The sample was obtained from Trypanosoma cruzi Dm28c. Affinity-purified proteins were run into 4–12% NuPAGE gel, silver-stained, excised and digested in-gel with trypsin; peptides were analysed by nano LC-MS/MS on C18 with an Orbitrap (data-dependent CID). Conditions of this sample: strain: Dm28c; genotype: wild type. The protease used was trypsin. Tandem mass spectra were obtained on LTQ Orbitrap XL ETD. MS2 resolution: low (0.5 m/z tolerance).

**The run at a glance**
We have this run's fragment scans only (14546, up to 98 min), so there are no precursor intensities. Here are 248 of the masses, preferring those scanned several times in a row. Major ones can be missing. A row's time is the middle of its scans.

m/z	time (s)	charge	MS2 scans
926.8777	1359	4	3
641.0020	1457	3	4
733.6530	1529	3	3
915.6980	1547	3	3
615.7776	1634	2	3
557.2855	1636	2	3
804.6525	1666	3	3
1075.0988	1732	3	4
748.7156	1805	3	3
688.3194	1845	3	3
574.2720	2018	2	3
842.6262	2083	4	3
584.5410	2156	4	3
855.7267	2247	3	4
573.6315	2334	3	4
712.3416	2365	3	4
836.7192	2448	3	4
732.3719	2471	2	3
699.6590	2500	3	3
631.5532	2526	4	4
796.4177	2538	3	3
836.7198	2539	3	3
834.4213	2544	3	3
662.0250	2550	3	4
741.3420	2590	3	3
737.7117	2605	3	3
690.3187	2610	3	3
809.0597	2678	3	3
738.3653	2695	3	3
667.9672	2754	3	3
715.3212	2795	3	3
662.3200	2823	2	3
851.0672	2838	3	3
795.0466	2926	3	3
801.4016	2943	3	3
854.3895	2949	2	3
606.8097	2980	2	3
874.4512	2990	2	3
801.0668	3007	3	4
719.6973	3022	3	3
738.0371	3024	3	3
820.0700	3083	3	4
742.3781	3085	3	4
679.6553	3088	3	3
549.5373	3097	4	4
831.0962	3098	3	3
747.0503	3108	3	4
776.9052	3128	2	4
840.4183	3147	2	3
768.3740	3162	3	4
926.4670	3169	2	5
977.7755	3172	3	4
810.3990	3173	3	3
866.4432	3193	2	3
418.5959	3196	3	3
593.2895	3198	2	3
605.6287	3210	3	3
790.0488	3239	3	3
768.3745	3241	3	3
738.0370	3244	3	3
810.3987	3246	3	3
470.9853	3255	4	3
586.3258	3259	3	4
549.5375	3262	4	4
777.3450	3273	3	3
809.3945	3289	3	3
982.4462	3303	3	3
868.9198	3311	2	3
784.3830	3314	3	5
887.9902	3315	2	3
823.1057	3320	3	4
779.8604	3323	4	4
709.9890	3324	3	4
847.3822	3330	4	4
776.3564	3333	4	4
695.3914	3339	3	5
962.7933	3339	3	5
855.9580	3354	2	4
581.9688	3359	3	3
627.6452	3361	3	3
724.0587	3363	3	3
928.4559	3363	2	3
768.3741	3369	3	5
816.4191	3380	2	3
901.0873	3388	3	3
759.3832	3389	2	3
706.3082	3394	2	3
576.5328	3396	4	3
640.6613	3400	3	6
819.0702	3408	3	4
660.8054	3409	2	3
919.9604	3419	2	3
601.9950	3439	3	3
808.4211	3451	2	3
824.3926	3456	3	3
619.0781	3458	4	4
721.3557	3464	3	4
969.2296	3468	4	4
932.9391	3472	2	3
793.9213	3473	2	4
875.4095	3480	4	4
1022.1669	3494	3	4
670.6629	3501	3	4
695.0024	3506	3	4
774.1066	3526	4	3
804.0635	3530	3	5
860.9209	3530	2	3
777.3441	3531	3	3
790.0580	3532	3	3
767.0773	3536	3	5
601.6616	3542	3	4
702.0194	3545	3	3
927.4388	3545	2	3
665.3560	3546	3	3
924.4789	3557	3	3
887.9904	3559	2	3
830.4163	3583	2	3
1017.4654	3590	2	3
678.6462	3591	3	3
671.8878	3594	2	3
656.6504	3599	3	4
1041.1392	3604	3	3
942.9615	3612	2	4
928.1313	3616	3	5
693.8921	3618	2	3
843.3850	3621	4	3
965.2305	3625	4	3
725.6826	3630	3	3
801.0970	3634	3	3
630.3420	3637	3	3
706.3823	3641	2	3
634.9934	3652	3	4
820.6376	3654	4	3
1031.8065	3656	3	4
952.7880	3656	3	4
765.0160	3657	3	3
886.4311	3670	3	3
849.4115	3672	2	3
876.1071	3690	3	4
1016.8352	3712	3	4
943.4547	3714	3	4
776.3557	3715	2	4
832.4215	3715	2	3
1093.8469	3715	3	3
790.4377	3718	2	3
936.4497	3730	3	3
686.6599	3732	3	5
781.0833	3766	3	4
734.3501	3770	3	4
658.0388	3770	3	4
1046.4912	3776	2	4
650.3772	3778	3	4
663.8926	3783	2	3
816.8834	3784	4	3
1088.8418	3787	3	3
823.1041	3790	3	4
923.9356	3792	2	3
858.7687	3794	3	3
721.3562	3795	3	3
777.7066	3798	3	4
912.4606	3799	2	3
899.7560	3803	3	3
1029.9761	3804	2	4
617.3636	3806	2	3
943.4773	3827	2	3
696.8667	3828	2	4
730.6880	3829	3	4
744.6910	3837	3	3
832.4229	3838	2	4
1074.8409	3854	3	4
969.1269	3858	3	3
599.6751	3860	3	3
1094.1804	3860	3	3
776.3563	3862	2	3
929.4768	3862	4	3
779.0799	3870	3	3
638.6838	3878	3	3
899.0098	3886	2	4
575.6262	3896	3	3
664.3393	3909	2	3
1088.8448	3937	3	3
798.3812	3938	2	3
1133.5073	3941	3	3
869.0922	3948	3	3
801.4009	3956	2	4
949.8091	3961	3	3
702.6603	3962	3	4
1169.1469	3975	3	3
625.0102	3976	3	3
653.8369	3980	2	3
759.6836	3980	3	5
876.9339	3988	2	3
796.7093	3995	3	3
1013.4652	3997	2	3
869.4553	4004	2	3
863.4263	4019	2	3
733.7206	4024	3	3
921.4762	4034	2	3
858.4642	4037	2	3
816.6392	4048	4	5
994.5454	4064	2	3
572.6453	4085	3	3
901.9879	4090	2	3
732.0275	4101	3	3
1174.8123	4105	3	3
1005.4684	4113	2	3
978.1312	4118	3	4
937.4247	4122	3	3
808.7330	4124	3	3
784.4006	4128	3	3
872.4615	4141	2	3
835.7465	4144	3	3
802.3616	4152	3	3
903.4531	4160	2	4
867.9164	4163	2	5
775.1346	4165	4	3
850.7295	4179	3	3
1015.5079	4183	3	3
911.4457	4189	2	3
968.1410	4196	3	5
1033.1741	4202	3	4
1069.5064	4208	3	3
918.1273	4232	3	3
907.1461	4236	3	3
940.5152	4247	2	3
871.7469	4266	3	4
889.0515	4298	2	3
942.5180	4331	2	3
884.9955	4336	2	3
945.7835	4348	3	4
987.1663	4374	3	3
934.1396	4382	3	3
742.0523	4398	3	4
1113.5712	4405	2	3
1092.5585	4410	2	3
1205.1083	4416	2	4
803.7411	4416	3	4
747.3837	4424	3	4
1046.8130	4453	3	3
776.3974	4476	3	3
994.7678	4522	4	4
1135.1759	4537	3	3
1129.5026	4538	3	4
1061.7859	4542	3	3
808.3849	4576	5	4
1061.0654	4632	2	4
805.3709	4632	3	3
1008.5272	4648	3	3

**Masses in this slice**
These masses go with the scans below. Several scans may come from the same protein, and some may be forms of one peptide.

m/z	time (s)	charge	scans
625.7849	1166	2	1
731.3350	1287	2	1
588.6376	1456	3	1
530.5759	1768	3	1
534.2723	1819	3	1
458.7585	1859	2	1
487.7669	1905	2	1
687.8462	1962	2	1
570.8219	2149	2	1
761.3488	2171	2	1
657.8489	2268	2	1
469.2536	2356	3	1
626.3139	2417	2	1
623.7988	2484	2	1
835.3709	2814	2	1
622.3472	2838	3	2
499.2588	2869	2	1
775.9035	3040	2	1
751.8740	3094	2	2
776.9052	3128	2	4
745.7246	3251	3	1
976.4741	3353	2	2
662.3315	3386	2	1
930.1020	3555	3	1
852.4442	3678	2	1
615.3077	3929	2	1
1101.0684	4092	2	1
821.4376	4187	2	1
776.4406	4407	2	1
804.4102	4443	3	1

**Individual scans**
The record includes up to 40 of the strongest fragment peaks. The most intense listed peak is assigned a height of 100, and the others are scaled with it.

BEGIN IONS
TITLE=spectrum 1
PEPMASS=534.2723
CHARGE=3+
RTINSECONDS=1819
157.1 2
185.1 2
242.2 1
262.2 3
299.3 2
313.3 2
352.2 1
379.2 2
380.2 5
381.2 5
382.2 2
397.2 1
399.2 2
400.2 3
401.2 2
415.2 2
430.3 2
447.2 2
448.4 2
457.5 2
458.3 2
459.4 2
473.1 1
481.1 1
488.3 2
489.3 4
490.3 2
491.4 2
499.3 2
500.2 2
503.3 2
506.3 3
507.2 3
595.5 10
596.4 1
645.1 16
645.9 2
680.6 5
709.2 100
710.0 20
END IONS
Top candidate: AIGAVDDVNRVNDSR, probability 99%
Protein: 60S ribosomal protein L4 (TCDM_04279, V5BH60)
Identified fragments: 185.1: b2, 262.2: y2, 499.3: a6, 506.3: b10++, 595.5: y10++, 645.1: y11++, 680.6: y12++, 709.2: y13++

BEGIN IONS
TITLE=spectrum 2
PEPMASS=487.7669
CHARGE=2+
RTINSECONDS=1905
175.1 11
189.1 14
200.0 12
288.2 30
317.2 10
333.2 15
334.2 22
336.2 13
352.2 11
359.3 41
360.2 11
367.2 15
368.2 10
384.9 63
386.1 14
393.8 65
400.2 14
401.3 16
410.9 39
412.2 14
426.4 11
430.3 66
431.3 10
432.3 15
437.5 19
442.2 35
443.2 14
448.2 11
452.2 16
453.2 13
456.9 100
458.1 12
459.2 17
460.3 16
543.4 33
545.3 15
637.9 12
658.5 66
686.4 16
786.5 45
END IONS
Top candidate: TSQDLAALR, probability 99%
Protein: Paraflagellar rod protein 3 (TCDM_07792, V5BDW8)
Identified fragments: 175.1: y1, 189.1: b2, 288.2: y2, 317.2: b3, 359.3: y3, 360.2: y3 isotope, 393.8: y7++, 430.3: y4, 431.3: y4 isotope, 432.3: b4, 437.5: y8++, 543.4: y5, 545.3: b5, 658.5: y6, 786.5: y7

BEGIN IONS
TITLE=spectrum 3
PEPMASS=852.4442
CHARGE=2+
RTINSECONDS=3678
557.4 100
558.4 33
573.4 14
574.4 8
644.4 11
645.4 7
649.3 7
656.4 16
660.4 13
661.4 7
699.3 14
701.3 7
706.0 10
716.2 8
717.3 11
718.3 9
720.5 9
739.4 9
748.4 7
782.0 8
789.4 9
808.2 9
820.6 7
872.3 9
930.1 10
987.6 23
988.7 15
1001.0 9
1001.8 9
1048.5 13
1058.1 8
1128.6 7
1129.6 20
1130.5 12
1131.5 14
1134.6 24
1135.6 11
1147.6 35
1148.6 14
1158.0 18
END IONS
Top candidate: VEVELFDDTVPITAR, probability 90%
Protein: Peptidyl-prolyl cis-trans isomerase (C3747_105g161, A0A2V2WHK0)
Identified fragments: 557.4: y5, 558.4: y5 isotope, 656.4: y6, 717.3: b6, 987.6: y9, 988.7: y9 isotope, 1048.5: b9, 1129.6: b10-H2O, 1130.5: b10-H2O isotope, 1134.6: y10, 1135.6: y10 isotope, 1147.6: b10, 1148.6: b10 isotope

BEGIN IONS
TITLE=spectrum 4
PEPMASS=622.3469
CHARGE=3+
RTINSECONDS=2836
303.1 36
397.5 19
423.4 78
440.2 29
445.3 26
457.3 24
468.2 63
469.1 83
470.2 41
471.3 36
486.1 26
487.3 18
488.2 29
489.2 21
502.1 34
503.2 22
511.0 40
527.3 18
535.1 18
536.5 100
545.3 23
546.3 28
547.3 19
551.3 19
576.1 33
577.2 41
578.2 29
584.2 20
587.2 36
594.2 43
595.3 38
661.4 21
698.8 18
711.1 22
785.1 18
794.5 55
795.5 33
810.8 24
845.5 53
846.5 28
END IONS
Top candidate: KLEVPVQPEPGFVGVNR, probability 90%
Protein: Flagellar radial spoke component (TCDM_07764, V5BDZ5)
Identified fragments: 423.4: y8++, 445.3: y4, 488.2: y9++, 511.0: b9++, 527.3: y5-NH3 or y10-H2O++, 536.5: y10++, 661.4: b12++, 698.8: y13++, 711.1: b13++, 794.5: b7, 795.5: b7 isotope, 845.5: y8, 846.5: y8 isotope

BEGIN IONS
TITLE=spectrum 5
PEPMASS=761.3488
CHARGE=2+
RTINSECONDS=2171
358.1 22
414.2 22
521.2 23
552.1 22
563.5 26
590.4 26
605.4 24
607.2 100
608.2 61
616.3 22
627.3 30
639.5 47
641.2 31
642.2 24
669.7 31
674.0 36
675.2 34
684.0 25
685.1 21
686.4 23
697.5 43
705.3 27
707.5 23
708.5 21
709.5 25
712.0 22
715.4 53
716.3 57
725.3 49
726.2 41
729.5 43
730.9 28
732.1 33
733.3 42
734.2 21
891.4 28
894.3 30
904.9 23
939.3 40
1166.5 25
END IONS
Top candidate: ILEDC[Carbamidomethyl]M[Oxidation]PGDSIGAK, probability 90%
Protein: Elongation factor Tu (TCDM_02373, V5DN37)
Identified fragments: 590.4: y6, 705.3: y13++, 891.4: y9, 1166.5: y11

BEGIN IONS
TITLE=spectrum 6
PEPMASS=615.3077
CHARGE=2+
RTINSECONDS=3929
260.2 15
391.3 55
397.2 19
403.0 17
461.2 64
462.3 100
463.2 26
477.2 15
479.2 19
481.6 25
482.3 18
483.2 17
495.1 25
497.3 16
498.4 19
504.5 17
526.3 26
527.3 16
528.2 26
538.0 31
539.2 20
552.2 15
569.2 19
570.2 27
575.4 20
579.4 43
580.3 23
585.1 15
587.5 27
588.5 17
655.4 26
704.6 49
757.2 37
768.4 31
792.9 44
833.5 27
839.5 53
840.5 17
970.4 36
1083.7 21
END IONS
Top candidate: [Gln->pyro-Glu]-QGVEEELAMLK, probability 99%
Protein: Paraflagellar rod protein 3 (TCDM_07792, V5BDW8)
Identified fragments: 260.2: y2, 391.3: y3, 397.2: b4, 462.3: y4, 463.2: y4 isotope, 526.3: b5, 575.4: y5, 655.4: b6, 704.6: y6, 768.4: b7, 833.5: y7, 839.5: b8, 840.5: b8 isotope, 970.4: b9, 1083.7: b10

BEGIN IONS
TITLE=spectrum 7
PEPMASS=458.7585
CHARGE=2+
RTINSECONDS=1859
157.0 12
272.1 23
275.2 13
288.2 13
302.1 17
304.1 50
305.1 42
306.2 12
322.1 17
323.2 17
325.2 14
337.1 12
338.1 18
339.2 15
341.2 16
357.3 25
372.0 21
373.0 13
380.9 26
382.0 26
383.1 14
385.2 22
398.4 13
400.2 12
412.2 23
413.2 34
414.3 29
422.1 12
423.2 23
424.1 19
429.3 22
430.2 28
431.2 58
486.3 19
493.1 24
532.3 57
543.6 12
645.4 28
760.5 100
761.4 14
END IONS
Top candidate: GVDLTGVQK, probability 99%
Protein: Large ribosomal subunit protein eL18 (RPL18, Q4DZP2)
Identified fragments: 272.1: b3, 275.2: y2, 323.2: y6++, 357.3: y3-NH3 or a4, 380.9: y7++, 385.2: b4, 431.2: y4, 486.3: b5, 532.3: y5, 645.4: y6, 760.5: y7, 761.4: y7 isotope

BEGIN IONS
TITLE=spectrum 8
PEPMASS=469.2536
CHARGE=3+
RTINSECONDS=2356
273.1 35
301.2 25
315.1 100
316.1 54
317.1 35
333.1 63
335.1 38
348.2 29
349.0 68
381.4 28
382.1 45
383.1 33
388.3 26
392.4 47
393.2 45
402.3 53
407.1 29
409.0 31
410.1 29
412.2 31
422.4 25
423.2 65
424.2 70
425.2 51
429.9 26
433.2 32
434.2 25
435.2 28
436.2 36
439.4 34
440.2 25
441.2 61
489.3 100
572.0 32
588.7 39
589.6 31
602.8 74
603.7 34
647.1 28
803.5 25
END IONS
Top candidate: NITTVC[Carbamidomethyl]DLSRVK, probability 85%
Protein: Uncharacterized protein (C3747_10g199, A0A2V2XKT9)
Identified fragments: 301.2: a3, 402.3: y3, 439.4: y7++, 489.3: y4

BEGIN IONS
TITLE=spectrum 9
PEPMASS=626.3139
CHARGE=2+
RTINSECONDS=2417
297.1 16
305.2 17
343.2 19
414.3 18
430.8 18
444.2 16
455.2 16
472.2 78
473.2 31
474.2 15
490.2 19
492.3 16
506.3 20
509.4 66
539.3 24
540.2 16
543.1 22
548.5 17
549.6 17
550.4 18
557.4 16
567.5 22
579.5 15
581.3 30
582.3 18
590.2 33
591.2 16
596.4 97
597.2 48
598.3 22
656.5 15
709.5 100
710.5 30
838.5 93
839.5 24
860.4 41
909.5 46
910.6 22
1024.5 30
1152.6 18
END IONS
Top candidate: VGADAELSGFSAK, probability 99%
Protein: Elongation factor Tu (TCDM_02373, V5DN37)
Identified fragments: 305.2: y3, 343.2: b4, 414.3: b5, 492.3: y5-NH3, 509.4: y5, 548.5: y11++, 596.4: y6, 597.2: y6 isotope, 656.5: b7, 709.5: y7, 710.5: y7 isotope, 838.5: y8, 839.5: y8 isotope, 909.5: y9, 910.6: y9 isotope, 1024.5: y10, 1152.6: y12

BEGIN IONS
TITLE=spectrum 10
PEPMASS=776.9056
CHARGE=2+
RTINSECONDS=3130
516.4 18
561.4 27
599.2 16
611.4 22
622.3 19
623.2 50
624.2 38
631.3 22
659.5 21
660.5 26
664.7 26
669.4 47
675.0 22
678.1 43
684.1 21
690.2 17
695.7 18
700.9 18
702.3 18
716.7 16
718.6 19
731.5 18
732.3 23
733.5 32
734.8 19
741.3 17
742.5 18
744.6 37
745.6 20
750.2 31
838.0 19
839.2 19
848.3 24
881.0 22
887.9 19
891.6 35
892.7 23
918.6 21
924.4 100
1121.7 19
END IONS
Top candidate: VVSFTQM[Oxidation]IDNAIAK, probability 90%
Protein: Paraflagellar rod protein 3 (TCDM_07792, V5BDW8)
Identified fragments: 516.4: y5 or b5-H2O, 631.3: y6, 678.1: y12++, 744.6: y7, 745.6: y7 isotope, 891.6: y8, 892.7: y8 isotope

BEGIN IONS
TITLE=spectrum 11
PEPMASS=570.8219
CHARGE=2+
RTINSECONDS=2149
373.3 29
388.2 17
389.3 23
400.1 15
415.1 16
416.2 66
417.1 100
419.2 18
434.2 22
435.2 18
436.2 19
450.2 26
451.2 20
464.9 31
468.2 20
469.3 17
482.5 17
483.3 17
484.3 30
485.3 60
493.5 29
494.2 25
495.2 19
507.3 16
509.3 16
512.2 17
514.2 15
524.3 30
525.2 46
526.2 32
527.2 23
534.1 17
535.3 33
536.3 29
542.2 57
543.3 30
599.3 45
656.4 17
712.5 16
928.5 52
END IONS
Top candidate: LVSELNPNVR, probability 99%
Protein: Ubiquitin-activating enzyme e1 (TCDM_00192, V5BTG9)
Identified fragments: 388.2: y3, 464.9: y8++, 468.2: y4-NH3, 485.3: y4, 514.2: y9++ or a5, 524.3: b5-H2O, 542.2: b5, 599.3: y5, 656.4: b6, 712.5: y6, 928.5: y8

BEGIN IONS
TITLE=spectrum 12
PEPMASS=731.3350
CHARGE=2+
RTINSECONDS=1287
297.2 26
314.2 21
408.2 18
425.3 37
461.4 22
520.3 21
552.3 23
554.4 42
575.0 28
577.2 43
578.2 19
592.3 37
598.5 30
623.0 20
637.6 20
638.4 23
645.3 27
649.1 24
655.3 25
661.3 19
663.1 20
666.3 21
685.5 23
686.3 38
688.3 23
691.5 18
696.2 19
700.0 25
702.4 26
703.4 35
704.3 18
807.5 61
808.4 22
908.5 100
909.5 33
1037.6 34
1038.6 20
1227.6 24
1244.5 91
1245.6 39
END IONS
Top candidate: [Gln->pyro-Glu]-QANQETSQMKDAK, probability 99%
Protein: Paraflagellar rod protein 3 (TCDM_07792, V5BDW8)
Identified fragments: 297.2: b3, 408.2: b4-NH3, 425.3: b4, 461.4: y4, 554.4: b5, 592.3: y5, 623.0: b11++, 638.4: b6-NH3, 655.3: b6, 702.4: y6-H2O, 703.4: y6-NH3, 704.3: y6-NH3 isotope, 807.5: y7, 808.4: y7 isotope, 908.5: y8, 909.5: y8 isotope, 1037.6: y9, 1038.6: y9 isotope, 1227.6: b11-NH3, 1244.5: b11, 1245.6: b11 isotope

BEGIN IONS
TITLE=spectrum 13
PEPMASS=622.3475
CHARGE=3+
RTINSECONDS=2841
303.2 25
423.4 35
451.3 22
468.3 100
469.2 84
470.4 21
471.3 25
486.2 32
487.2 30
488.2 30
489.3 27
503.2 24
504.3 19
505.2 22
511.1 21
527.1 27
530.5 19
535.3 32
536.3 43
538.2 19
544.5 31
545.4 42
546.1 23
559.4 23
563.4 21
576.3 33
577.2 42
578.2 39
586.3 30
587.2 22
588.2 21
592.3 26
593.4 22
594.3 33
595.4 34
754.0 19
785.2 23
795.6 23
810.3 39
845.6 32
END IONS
The same precursor as scan 4 and at about the same time. Shared peaks include that scan's b9++, y8++ and y10++.
Top candidate: KLEVPVQPEPGFVGVNR, probability 90%
Protein: Flagellar radial spoke component (TCDM_07764, V5BDZ5)
Identified fragments: 423.4: y8++, 511.1: b9++, 536.3: y10++, 544.5: y5, 559.4: b10++

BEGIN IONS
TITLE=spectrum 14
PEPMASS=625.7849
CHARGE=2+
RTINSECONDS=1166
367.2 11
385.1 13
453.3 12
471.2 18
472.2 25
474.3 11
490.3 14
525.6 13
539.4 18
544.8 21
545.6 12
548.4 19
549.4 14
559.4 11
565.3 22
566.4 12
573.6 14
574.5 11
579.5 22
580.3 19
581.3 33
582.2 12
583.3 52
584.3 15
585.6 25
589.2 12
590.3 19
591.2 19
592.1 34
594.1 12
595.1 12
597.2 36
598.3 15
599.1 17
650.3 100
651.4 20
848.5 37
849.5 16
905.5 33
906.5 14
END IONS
Top candidate: SGGGSGPTPYQDK, probability 85%
Protein: Cytochrome-c oxidase (TCDM_01197, V5BA06)
Identified fragments: 385.1: b6-H2O, 453.3: y8++, 525.6: y10++, 583.3: b8-H2O, 584.3: b8-H2O isotope, 650.3: y5, 651.4: y5 isotope, 848.5: y7, 849.5: y7 isotope, 905.5: y8, 906.5: y8 isotope

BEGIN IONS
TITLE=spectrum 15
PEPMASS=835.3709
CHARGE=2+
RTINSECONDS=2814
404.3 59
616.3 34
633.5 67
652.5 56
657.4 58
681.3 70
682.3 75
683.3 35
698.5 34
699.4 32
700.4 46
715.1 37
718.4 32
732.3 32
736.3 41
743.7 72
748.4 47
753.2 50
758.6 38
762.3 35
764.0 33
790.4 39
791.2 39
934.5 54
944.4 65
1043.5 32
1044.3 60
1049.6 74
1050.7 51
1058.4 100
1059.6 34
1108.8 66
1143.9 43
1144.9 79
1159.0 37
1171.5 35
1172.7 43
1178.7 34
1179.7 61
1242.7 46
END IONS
Top candidate: GFASEEDSDVTQWAK, probability 90%
Protein: Flagellar radial spoke component (TCDM_07764, V5BDZ5)
Identified fragments: 404.3: y3, 633.5: y5, 732.3: y6, 736.3: b7, 934.5: y8, 1049.6: y9, 1050.7: y9 isotope, 1178.7: y10

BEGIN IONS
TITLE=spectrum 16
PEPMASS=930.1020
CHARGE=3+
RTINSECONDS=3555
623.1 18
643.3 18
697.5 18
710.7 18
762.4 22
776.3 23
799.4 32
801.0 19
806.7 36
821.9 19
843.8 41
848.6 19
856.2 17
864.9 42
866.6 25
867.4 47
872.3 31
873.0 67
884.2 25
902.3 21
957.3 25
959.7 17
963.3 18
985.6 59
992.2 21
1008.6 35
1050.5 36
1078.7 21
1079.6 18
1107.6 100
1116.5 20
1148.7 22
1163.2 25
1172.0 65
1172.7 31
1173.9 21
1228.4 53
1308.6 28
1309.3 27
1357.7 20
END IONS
Top candidate: TAC[Carbamidomethyl]LENEELIQELHVSDWSETQR via the M+1 peak, probability 90%
Protein: Paraflagellar rod protein 3 (TCDM_07792, V5BDW8)
Identified fragments: 623.1: y10++, 806.7: y6, 864.9: y14++, 985.6: y16++, 1008.6: y8, 1050.5: y17++, 1107.6: y9, 1172.0: y19++, 1228.4: y20++, 1357.7: y11

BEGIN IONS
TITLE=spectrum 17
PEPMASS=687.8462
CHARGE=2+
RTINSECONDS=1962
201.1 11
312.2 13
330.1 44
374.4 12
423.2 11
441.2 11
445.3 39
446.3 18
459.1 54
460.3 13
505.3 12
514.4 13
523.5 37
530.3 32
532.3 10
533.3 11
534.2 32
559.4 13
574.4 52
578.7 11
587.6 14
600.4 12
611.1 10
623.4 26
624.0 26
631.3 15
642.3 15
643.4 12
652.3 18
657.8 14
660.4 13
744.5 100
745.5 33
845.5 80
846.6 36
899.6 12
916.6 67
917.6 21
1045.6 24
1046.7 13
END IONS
Top candidate: [Acetyl]-SAEEATGLEAARK, probability 99%
Protein: Paraflagellar rod protein 3 (TCDM_07792, V5BDW8)
Identified fragments: 201.1: b2, 312.2: b3-H2O, 330.1: b3, 374.4: y3, 423.2: y8++, 441.2: b4-H2O, 445.3: y4, 459.1: b4, 460.3: b4 isotope, 523.5: y10++, 530.3: b5, 574.4: y5, 623.4: y12++, 631.3: b6, 660.4: a7, 744.5: y7, 745.5: y7 isotope, 845.5: y8, 846.6: y8 isotope, 916.6: y9, 917.6: y9 isotope, 1045.6: y10, 1046.7: y10 isotope

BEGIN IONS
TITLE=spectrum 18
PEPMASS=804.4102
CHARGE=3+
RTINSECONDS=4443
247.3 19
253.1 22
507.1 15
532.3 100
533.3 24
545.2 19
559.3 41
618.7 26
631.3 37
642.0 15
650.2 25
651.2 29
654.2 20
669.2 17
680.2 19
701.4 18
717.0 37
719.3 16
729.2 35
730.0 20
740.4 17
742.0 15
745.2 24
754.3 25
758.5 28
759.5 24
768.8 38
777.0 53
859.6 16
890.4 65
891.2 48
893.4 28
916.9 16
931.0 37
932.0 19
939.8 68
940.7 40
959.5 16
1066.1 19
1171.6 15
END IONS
Top candidate: no peptide assigned

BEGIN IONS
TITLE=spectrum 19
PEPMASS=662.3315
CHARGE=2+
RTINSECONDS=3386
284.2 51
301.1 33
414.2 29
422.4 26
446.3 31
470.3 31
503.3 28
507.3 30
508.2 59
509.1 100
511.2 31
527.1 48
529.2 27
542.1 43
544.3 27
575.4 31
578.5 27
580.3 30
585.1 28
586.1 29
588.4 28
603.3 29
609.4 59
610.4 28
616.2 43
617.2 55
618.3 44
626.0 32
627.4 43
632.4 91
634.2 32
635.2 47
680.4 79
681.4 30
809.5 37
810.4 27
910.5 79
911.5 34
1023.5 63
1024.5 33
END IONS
Top candidate: WNLTEAYDLAK, probability 99%
Protein: Paraflagellar rod protein 3 (TCDM_07792, V5BDW8)
Identified fragments: 284.2: b2-NH3, 301.1: b2, 414.2: b3, 446.3: y4, 503.3: y9-H2O++, 609.4: y5, 610.4: y5 isotope, 680.4: y6, 681.4: y6 isotope, 809.5: y7, 910.5: y8, 911.5: y8 isotope, 1023.5: y9, 1024.5: y9 isotope

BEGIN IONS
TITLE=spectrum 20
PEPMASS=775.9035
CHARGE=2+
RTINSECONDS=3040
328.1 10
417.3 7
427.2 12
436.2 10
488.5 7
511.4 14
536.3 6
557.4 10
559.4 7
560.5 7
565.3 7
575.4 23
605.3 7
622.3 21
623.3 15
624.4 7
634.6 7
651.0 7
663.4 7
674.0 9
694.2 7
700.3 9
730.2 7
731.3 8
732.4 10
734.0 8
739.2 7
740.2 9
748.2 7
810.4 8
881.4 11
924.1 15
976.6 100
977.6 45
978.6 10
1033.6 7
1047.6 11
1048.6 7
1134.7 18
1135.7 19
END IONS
Top candidate: GM[Oxidation]VLSAPGATTLFNR, probability 90%
Protein: Elongation factor Tu (TCDM_02373, V5DN37)
Identified fragments: 417.3: b4, 436.2: y3, 557.4: b6-H2O, 575.4: b6, 674.0: y13++, 976.6: y9, 977.6: y9 isotope, 1047.6: y10, 1048.6: y10 isotope, 1134.7: y11

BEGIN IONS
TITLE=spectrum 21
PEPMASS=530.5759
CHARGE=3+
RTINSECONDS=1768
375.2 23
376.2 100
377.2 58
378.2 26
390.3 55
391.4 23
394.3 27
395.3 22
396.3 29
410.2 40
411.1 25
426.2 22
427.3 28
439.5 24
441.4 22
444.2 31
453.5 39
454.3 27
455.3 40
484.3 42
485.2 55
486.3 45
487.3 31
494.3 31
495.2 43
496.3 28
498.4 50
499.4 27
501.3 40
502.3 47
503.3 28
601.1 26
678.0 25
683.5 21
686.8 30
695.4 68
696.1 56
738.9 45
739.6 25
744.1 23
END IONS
Top candidate: LSGMNHSAESWGTGR, probability 90%
Protein: 60S ribosomal protein L4 (TCDM_04279, V5BH60)
Identified fragments: 390.3: y4, 601.1: b11++ or y11++, 695.4: y13++, 738.9: y14++

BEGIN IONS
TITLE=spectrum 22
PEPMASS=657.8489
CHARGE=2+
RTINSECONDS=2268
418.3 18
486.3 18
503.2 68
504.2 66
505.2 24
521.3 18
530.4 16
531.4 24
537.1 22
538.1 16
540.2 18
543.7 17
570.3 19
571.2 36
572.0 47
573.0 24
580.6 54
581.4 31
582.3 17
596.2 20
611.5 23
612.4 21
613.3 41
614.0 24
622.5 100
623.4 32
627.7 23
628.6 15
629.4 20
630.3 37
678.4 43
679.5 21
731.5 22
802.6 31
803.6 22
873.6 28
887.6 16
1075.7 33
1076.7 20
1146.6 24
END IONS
Top candidate: APASDAATVIVDGK, probability 99%
Protein: Mercaptopyruvate sulfurtransferase (TCDM_01945, V5BNL9)
Identified fragments: 418.3: y4, 531.4: y5, 622.5: y13++, 630.3: y6, 731.5: y7, 802.6: y8, 873.6: y9, 1075.7: y11, 1076.7: y11 isotope, 1146.6: y12

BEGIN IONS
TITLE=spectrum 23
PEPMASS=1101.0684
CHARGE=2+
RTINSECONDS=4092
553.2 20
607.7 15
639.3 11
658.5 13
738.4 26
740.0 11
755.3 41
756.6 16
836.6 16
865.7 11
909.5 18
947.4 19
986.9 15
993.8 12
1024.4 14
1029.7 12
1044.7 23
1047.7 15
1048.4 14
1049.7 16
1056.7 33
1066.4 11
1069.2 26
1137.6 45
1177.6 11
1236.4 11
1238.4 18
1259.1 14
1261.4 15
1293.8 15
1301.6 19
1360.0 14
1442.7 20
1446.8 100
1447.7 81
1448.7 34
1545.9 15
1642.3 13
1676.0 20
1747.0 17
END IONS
Top candidate: IENVAEVPLVVEDAVQGYEK, probability 90%
Protein: 60S ribosomal protein L4 (TCDM_04279, V5BH60)
Identified fragments: 639.3: b6-NH3, 738.4: b7-NH3, 755.3: b7, 909.5: y8, 947.4: b9-H2O, 1044.7: y19++, 1047.7: b10-NH3, 1137.6: y10, 1446.8: y13, 1447.7: y13 isotope, 1545.9: y14

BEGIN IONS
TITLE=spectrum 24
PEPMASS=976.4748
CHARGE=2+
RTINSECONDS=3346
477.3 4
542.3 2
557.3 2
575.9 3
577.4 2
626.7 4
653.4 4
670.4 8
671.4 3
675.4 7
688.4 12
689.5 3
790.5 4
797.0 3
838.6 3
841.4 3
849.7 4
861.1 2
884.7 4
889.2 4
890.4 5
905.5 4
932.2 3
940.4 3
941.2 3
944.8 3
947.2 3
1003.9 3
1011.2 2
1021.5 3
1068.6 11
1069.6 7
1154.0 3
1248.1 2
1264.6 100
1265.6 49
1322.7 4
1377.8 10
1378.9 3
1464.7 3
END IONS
Top candidate: LMDQSLPVYDDVVTGSGR, probability 99%
Protein: Cytochrome-c oxidase (TCDM_01197, V5BA06)
Identified fragments: 477.3: y5, 557.3: b5-H2O, 670.4: b6-H2O, 675.4: y7, 688.4: b6, 790.5: y8, 797.0: y15++, 905.5: y9, 1068.6: y10, 1069.6: y10 isotope, 1264.6: y12, 1265.6: y12 isotope, 1377.8: y13, 1378.9: y13 isotope

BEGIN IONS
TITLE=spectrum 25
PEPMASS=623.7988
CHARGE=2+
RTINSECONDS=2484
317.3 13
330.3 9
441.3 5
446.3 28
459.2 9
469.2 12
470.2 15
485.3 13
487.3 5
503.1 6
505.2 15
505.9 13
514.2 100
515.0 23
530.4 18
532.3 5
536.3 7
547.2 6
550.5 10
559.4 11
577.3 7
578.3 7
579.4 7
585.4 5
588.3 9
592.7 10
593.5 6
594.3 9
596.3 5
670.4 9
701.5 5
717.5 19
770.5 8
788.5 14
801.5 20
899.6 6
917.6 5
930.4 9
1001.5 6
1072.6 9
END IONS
Relative to scan 17, this peptide measures about 128.09 Da lighter. Shared peaks include that scan's b3, b4 and b5. Moved by the same mass: that scan's y4 to 317.3 (y3 here), y5 to 446.3 (y4 here), y8 to 717.5 (y7 here), y9 to 788.5 (y8 here), y10 to 917.6 (y9 here).
Top candidate: [Acetyl]-SAEEATGLEAAR, probability 99%
Protein: Paraflagellar rod protein 3 (TCDM_07792, V5BDW8)
Identified fragments: 317.3: y3, 330.3: b3, 441.3: b4-H2O, 446.3: y4, 459.2: b4, 530.4: b5, 550.5: y11-H2O++, 559.4: y5, 670.4: b7-H2O, 717.5: y7, 770.5: y8-H2O, 788.5: y8, 801.5: b8, 899.6: y9-H2O, 917.6: y9, 930.4: b9, 1001.5: b10, 1072.6: b11

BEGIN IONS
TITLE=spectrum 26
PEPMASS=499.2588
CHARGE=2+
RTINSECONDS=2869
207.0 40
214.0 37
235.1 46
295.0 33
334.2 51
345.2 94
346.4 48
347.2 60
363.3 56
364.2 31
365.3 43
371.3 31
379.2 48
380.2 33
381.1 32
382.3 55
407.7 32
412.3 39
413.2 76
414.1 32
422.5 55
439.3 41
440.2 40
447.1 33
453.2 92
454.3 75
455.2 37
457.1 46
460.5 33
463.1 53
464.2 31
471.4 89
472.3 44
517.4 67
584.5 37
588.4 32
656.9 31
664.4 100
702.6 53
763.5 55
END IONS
Top candidate: YAVFGLGDR, probability 99%
Protein: p450 reductase (TCDM_08370, V5ASD3)
Identified fragments: 235.1: b2, 334.2: b3, 347.2: y3, 382.3: y7++, 460.5: y4, 517.4: y5, 664.4: y6, 763.5: y7

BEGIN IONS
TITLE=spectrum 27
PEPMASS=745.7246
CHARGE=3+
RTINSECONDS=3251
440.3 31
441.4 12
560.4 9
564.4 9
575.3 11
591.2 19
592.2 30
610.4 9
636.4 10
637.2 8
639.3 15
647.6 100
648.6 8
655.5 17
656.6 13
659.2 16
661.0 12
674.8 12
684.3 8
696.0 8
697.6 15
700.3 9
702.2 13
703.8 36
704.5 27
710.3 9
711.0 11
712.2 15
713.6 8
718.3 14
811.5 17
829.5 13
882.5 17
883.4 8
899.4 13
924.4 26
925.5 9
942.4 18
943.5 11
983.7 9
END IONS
Top candidate: ATVDEDVVLPQSVNLSQPAPR, probability 90%
Protein: Ras-related protein Rab-7b (TCDM_00086, V5C2R1)
Identified fragments: 440.3: y4, 441.4: y4 isotope, 647.6: y12++, 655.5: y6, 703.8: y13++, 811.5: b8-H2O, 829.5: b8, 882.5: y8, 883.4: y8 isotope, 942.4: b9, 943.5: b9 isotope

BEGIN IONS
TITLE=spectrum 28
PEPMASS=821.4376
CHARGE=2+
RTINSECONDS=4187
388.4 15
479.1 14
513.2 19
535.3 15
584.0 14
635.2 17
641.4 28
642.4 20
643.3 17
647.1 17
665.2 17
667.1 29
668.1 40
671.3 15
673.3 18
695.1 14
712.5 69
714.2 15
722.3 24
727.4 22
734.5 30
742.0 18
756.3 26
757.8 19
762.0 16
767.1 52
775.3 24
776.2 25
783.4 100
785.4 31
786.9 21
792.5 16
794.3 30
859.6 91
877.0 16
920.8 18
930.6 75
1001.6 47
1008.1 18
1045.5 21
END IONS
Top candidate: [Acetyl]-SVVEAIAAPAASAIDSK, probability 90%
Protein: Ubiquitin-activating enzyme e1 (TCDM_00192, V5BTG9)
Identified fragments: 641.4: b6, 712.5: b7, 783.4: b8, 859.6: y9, 930.6: y10, 1001.6: y11

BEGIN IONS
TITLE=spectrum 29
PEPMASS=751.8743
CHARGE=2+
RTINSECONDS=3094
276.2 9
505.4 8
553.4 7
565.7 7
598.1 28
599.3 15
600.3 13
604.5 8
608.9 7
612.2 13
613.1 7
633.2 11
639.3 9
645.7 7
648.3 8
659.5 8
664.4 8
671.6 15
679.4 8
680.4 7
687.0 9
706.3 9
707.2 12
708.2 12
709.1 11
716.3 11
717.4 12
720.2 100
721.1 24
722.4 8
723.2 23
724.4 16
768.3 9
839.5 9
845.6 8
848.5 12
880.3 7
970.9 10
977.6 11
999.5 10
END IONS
Against scan 6, the neutral mass is about 273.13 Da heavier. The peaks in common include that scan's b7 and b8. Moved by the same mass: that scan's y3 to 664.4 (y5 here), y5 to 848.5 (y7 here), y6 to 977.6 (y8 here).
Top candidate: [Gln->pyro-Glu]-QGVEEELAM[Oxidation]LKEK, probability 90%
Protein: Paraflagellar rod protein 3 (TCDM_07792, V5BDW8)
Identified fragments: 276.2: y2, 664.4: y5, 717.4: y6-H2O, 768.3: b7, 839.5: b8, 848.5: y7, 977.6: y8

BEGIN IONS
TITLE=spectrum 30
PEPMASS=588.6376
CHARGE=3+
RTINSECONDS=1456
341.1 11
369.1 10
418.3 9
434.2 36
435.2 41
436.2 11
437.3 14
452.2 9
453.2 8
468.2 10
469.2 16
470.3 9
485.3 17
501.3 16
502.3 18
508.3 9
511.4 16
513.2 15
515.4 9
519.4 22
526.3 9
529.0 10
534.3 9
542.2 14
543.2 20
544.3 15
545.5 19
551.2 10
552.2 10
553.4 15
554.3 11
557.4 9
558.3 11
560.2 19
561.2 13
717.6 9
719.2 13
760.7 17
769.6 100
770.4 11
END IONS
Top candidate: LITKC[Carbamidomethyl]EEENQPFKK, probability 90%
Protein: Paraflagellar rod protein 3 (TCDM_07792, V5BDW8)
Identified fragments: 502.3: b8++ or y4-NH3, 519.4: y4, 719.2: y11++, 769.6: y12++

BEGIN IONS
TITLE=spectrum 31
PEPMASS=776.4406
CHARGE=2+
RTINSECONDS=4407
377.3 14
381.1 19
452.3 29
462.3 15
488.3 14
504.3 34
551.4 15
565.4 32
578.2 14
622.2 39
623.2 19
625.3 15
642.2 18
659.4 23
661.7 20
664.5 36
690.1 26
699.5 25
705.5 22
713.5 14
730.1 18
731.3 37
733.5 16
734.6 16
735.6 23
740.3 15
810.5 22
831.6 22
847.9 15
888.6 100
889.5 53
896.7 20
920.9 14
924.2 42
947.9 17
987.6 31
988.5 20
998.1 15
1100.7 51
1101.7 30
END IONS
Top candidate: APIAVIVGDVLDDVR, probability 90%
Protein: Large ribosomal subunit protein eL18 (RPL18, Q4DZP2)
Identified fragments: 452.3: b5, 504.3: y4, 565.4: b6, 664.5: b7, 699.5: y6-NH3, 831.6: y7, 888.6: y8, 889.5: y8 isotope, 987.6: y9, 988.5: y9 isotope, 1100.7: y10, 1101.7: y10 isotope

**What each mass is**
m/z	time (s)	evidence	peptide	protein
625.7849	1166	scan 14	SGGGSGPTPYQDK	Cytochrome-c oxidase (V5BA06)
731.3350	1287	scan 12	[Gln->pyro-Glu]-QANQETSQMKDAK	Paraflagellar rod protein 3 (V5BDW8)
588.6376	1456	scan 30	LITKC[Carbamidomethyl]EEENQPFKK	Paraflagellar rod protein 3 (V5BDW8)
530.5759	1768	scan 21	LSGMNHSAESWGTGR	60S ribosomal protein L4 (V5BH60)
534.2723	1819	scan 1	AIGAVDDVNRVNDSR	60S ribosomal protein L4 (V5BH60)
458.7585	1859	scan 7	GVDLTGVQK	RPL18
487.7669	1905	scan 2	TSQDLAALR	Paraflagellar rod protein 3 (V5BDW8)
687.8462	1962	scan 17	[Acetyl]-SAEEATGLEAARK	Paraflagellar rod protein 3 (V5BDW8)
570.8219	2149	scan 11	LVSELNPNVR	Ubiquitin-activating enzyme e1 (V5BTG9)
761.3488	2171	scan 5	ILEDC[Carbamidomethyl]M[Oxidation]PGDSIGAK	Elongation factor Tu (V5DN37)
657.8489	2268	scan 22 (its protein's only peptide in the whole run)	APASDAATVIVDGK	Mercaptopyruvate sulfurtransferase (V5BNL9) (rests on one peptide)
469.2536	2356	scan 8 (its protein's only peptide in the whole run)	NITTVC[Carbamidomethyl]DLSRVK	Uncharacterized protein (A0A2V2XKT9) (rests on one peptide)
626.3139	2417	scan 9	VGADAELSGFSAK	Elongation factor Tu (V5DN37)
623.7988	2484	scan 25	[Acetyl]-SAEEATGLEAAR	Paraflagellar rod protein 3 (V5BDW8)
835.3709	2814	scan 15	GFASEEDSDVTQWAK	Flagellar radial spoke component (V5BDZ5)
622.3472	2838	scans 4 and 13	KLEVPVQPEPGFVGVNR	Flagellar radial spoke component (V5BDZ5)
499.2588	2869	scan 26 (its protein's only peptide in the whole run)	YAVFGLGDR	p450 reductase (V5ASD3) (rests on one peptide)
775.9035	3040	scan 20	GM[Oxidation]VLSAPGATTLFNR	Elongation factor Tu (V5DN37)
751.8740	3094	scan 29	[Gln->pyro-Glu]-QGVEEELAM[Oxidation]LKEK	Paraflagellar rod protein 3 (V5BDW8)
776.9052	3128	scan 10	VVSFTQM[Oxidation]IDNAIAK	Paraflagellar rod protein 3 (V5BDW8)
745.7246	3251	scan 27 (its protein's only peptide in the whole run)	ATVDEDVVLPQSVNLSQPAPR	Ras-related protein Rab-7b (V5C2R1) (rests on one peptide)
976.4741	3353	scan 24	LMDQSLPVYDDVVTGSGR	Cytochrome-c oxidase (V5BA06)
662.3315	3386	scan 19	WNLTEAYDLAK	Paraflagellar rod protein 3 (V5BDW8)
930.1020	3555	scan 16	TAC[Carbamidomethyl]LENEELIQELHVSDWSETQR via the M+1 peak	Paraflagellar rod protein 3 (V5BDW8)
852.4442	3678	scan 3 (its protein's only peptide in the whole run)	VEVELFDDTVPITAR	Peptidyl-prolyl cis-trans isomerase (A0A2V2WHK0) (rests on one peptide)
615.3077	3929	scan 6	[Gln->pyro-Glu]-QGVEEELAMLK	Paraflagellar rod protein 3 (V5BDW8)
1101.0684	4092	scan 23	IENVAEVPLVVEDAVQGYEK	60S ribosomal protein L4 (V5BH60)
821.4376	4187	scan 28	[Acetyl]-SVVEAIAAPAASAIDSK	Ubiquitin-activating enzyme e1 (V5BTG9)
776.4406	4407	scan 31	APIAVIVGDVLDDVR	RPL18
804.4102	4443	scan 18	unknown	-

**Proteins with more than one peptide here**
- Scans 1, 21 and 23: 3 peptides of 60S ribosomal protein L4 (TCDM_04279, V5BH60). These scans cover residues 115-129, 202-221 and 231-245 of its 433 residues.
- Scans 2, 6, 10, 12, 16, 17, 19, 25, 29 and 30: 10 peptides of Paraflagellar rod protein 3 (TCDM_07792, V5BDW8). These scans cover residues 2-14, 24-46, 69-79, 124-137, 236-249, 256-268, 409-417 and 486-498 of its 589 residues.
- Scans 4, 13 and 15: 2 peptides of Flagellar radial spoke component (TCDM_07764, V5BDZ5). These scans cover residues 263-279 and 392-406 of its 645 residues.
- Scans 5, 9 and 20: 3 peptides of Elongation factor Tu (TCDM_02373, V5DN37). These scans cover residues 254-266, 281-294 and 312-326 of its 469 residues.
- Scans 7 and 31: 2 peptides of Large ribosomal subunit protein eL18 (RPL18, Q4DZP2). These scans cover residues 2-10 and 84-98 of its 193 residues.
- Scans 11 and 28: 2 peptides of Ubiquitin-activating enzyme e1 (TCDM_00192, V5BTG9). These scans cover residues 2-18 and 104-113 of its 403 residues.
- Scans 14 and 24: 2 peptides of Cytochrome-c oxidase (TCDM_01197, V5BA06). These scans cover residues 89-101 and 129-146 of its 295 residues.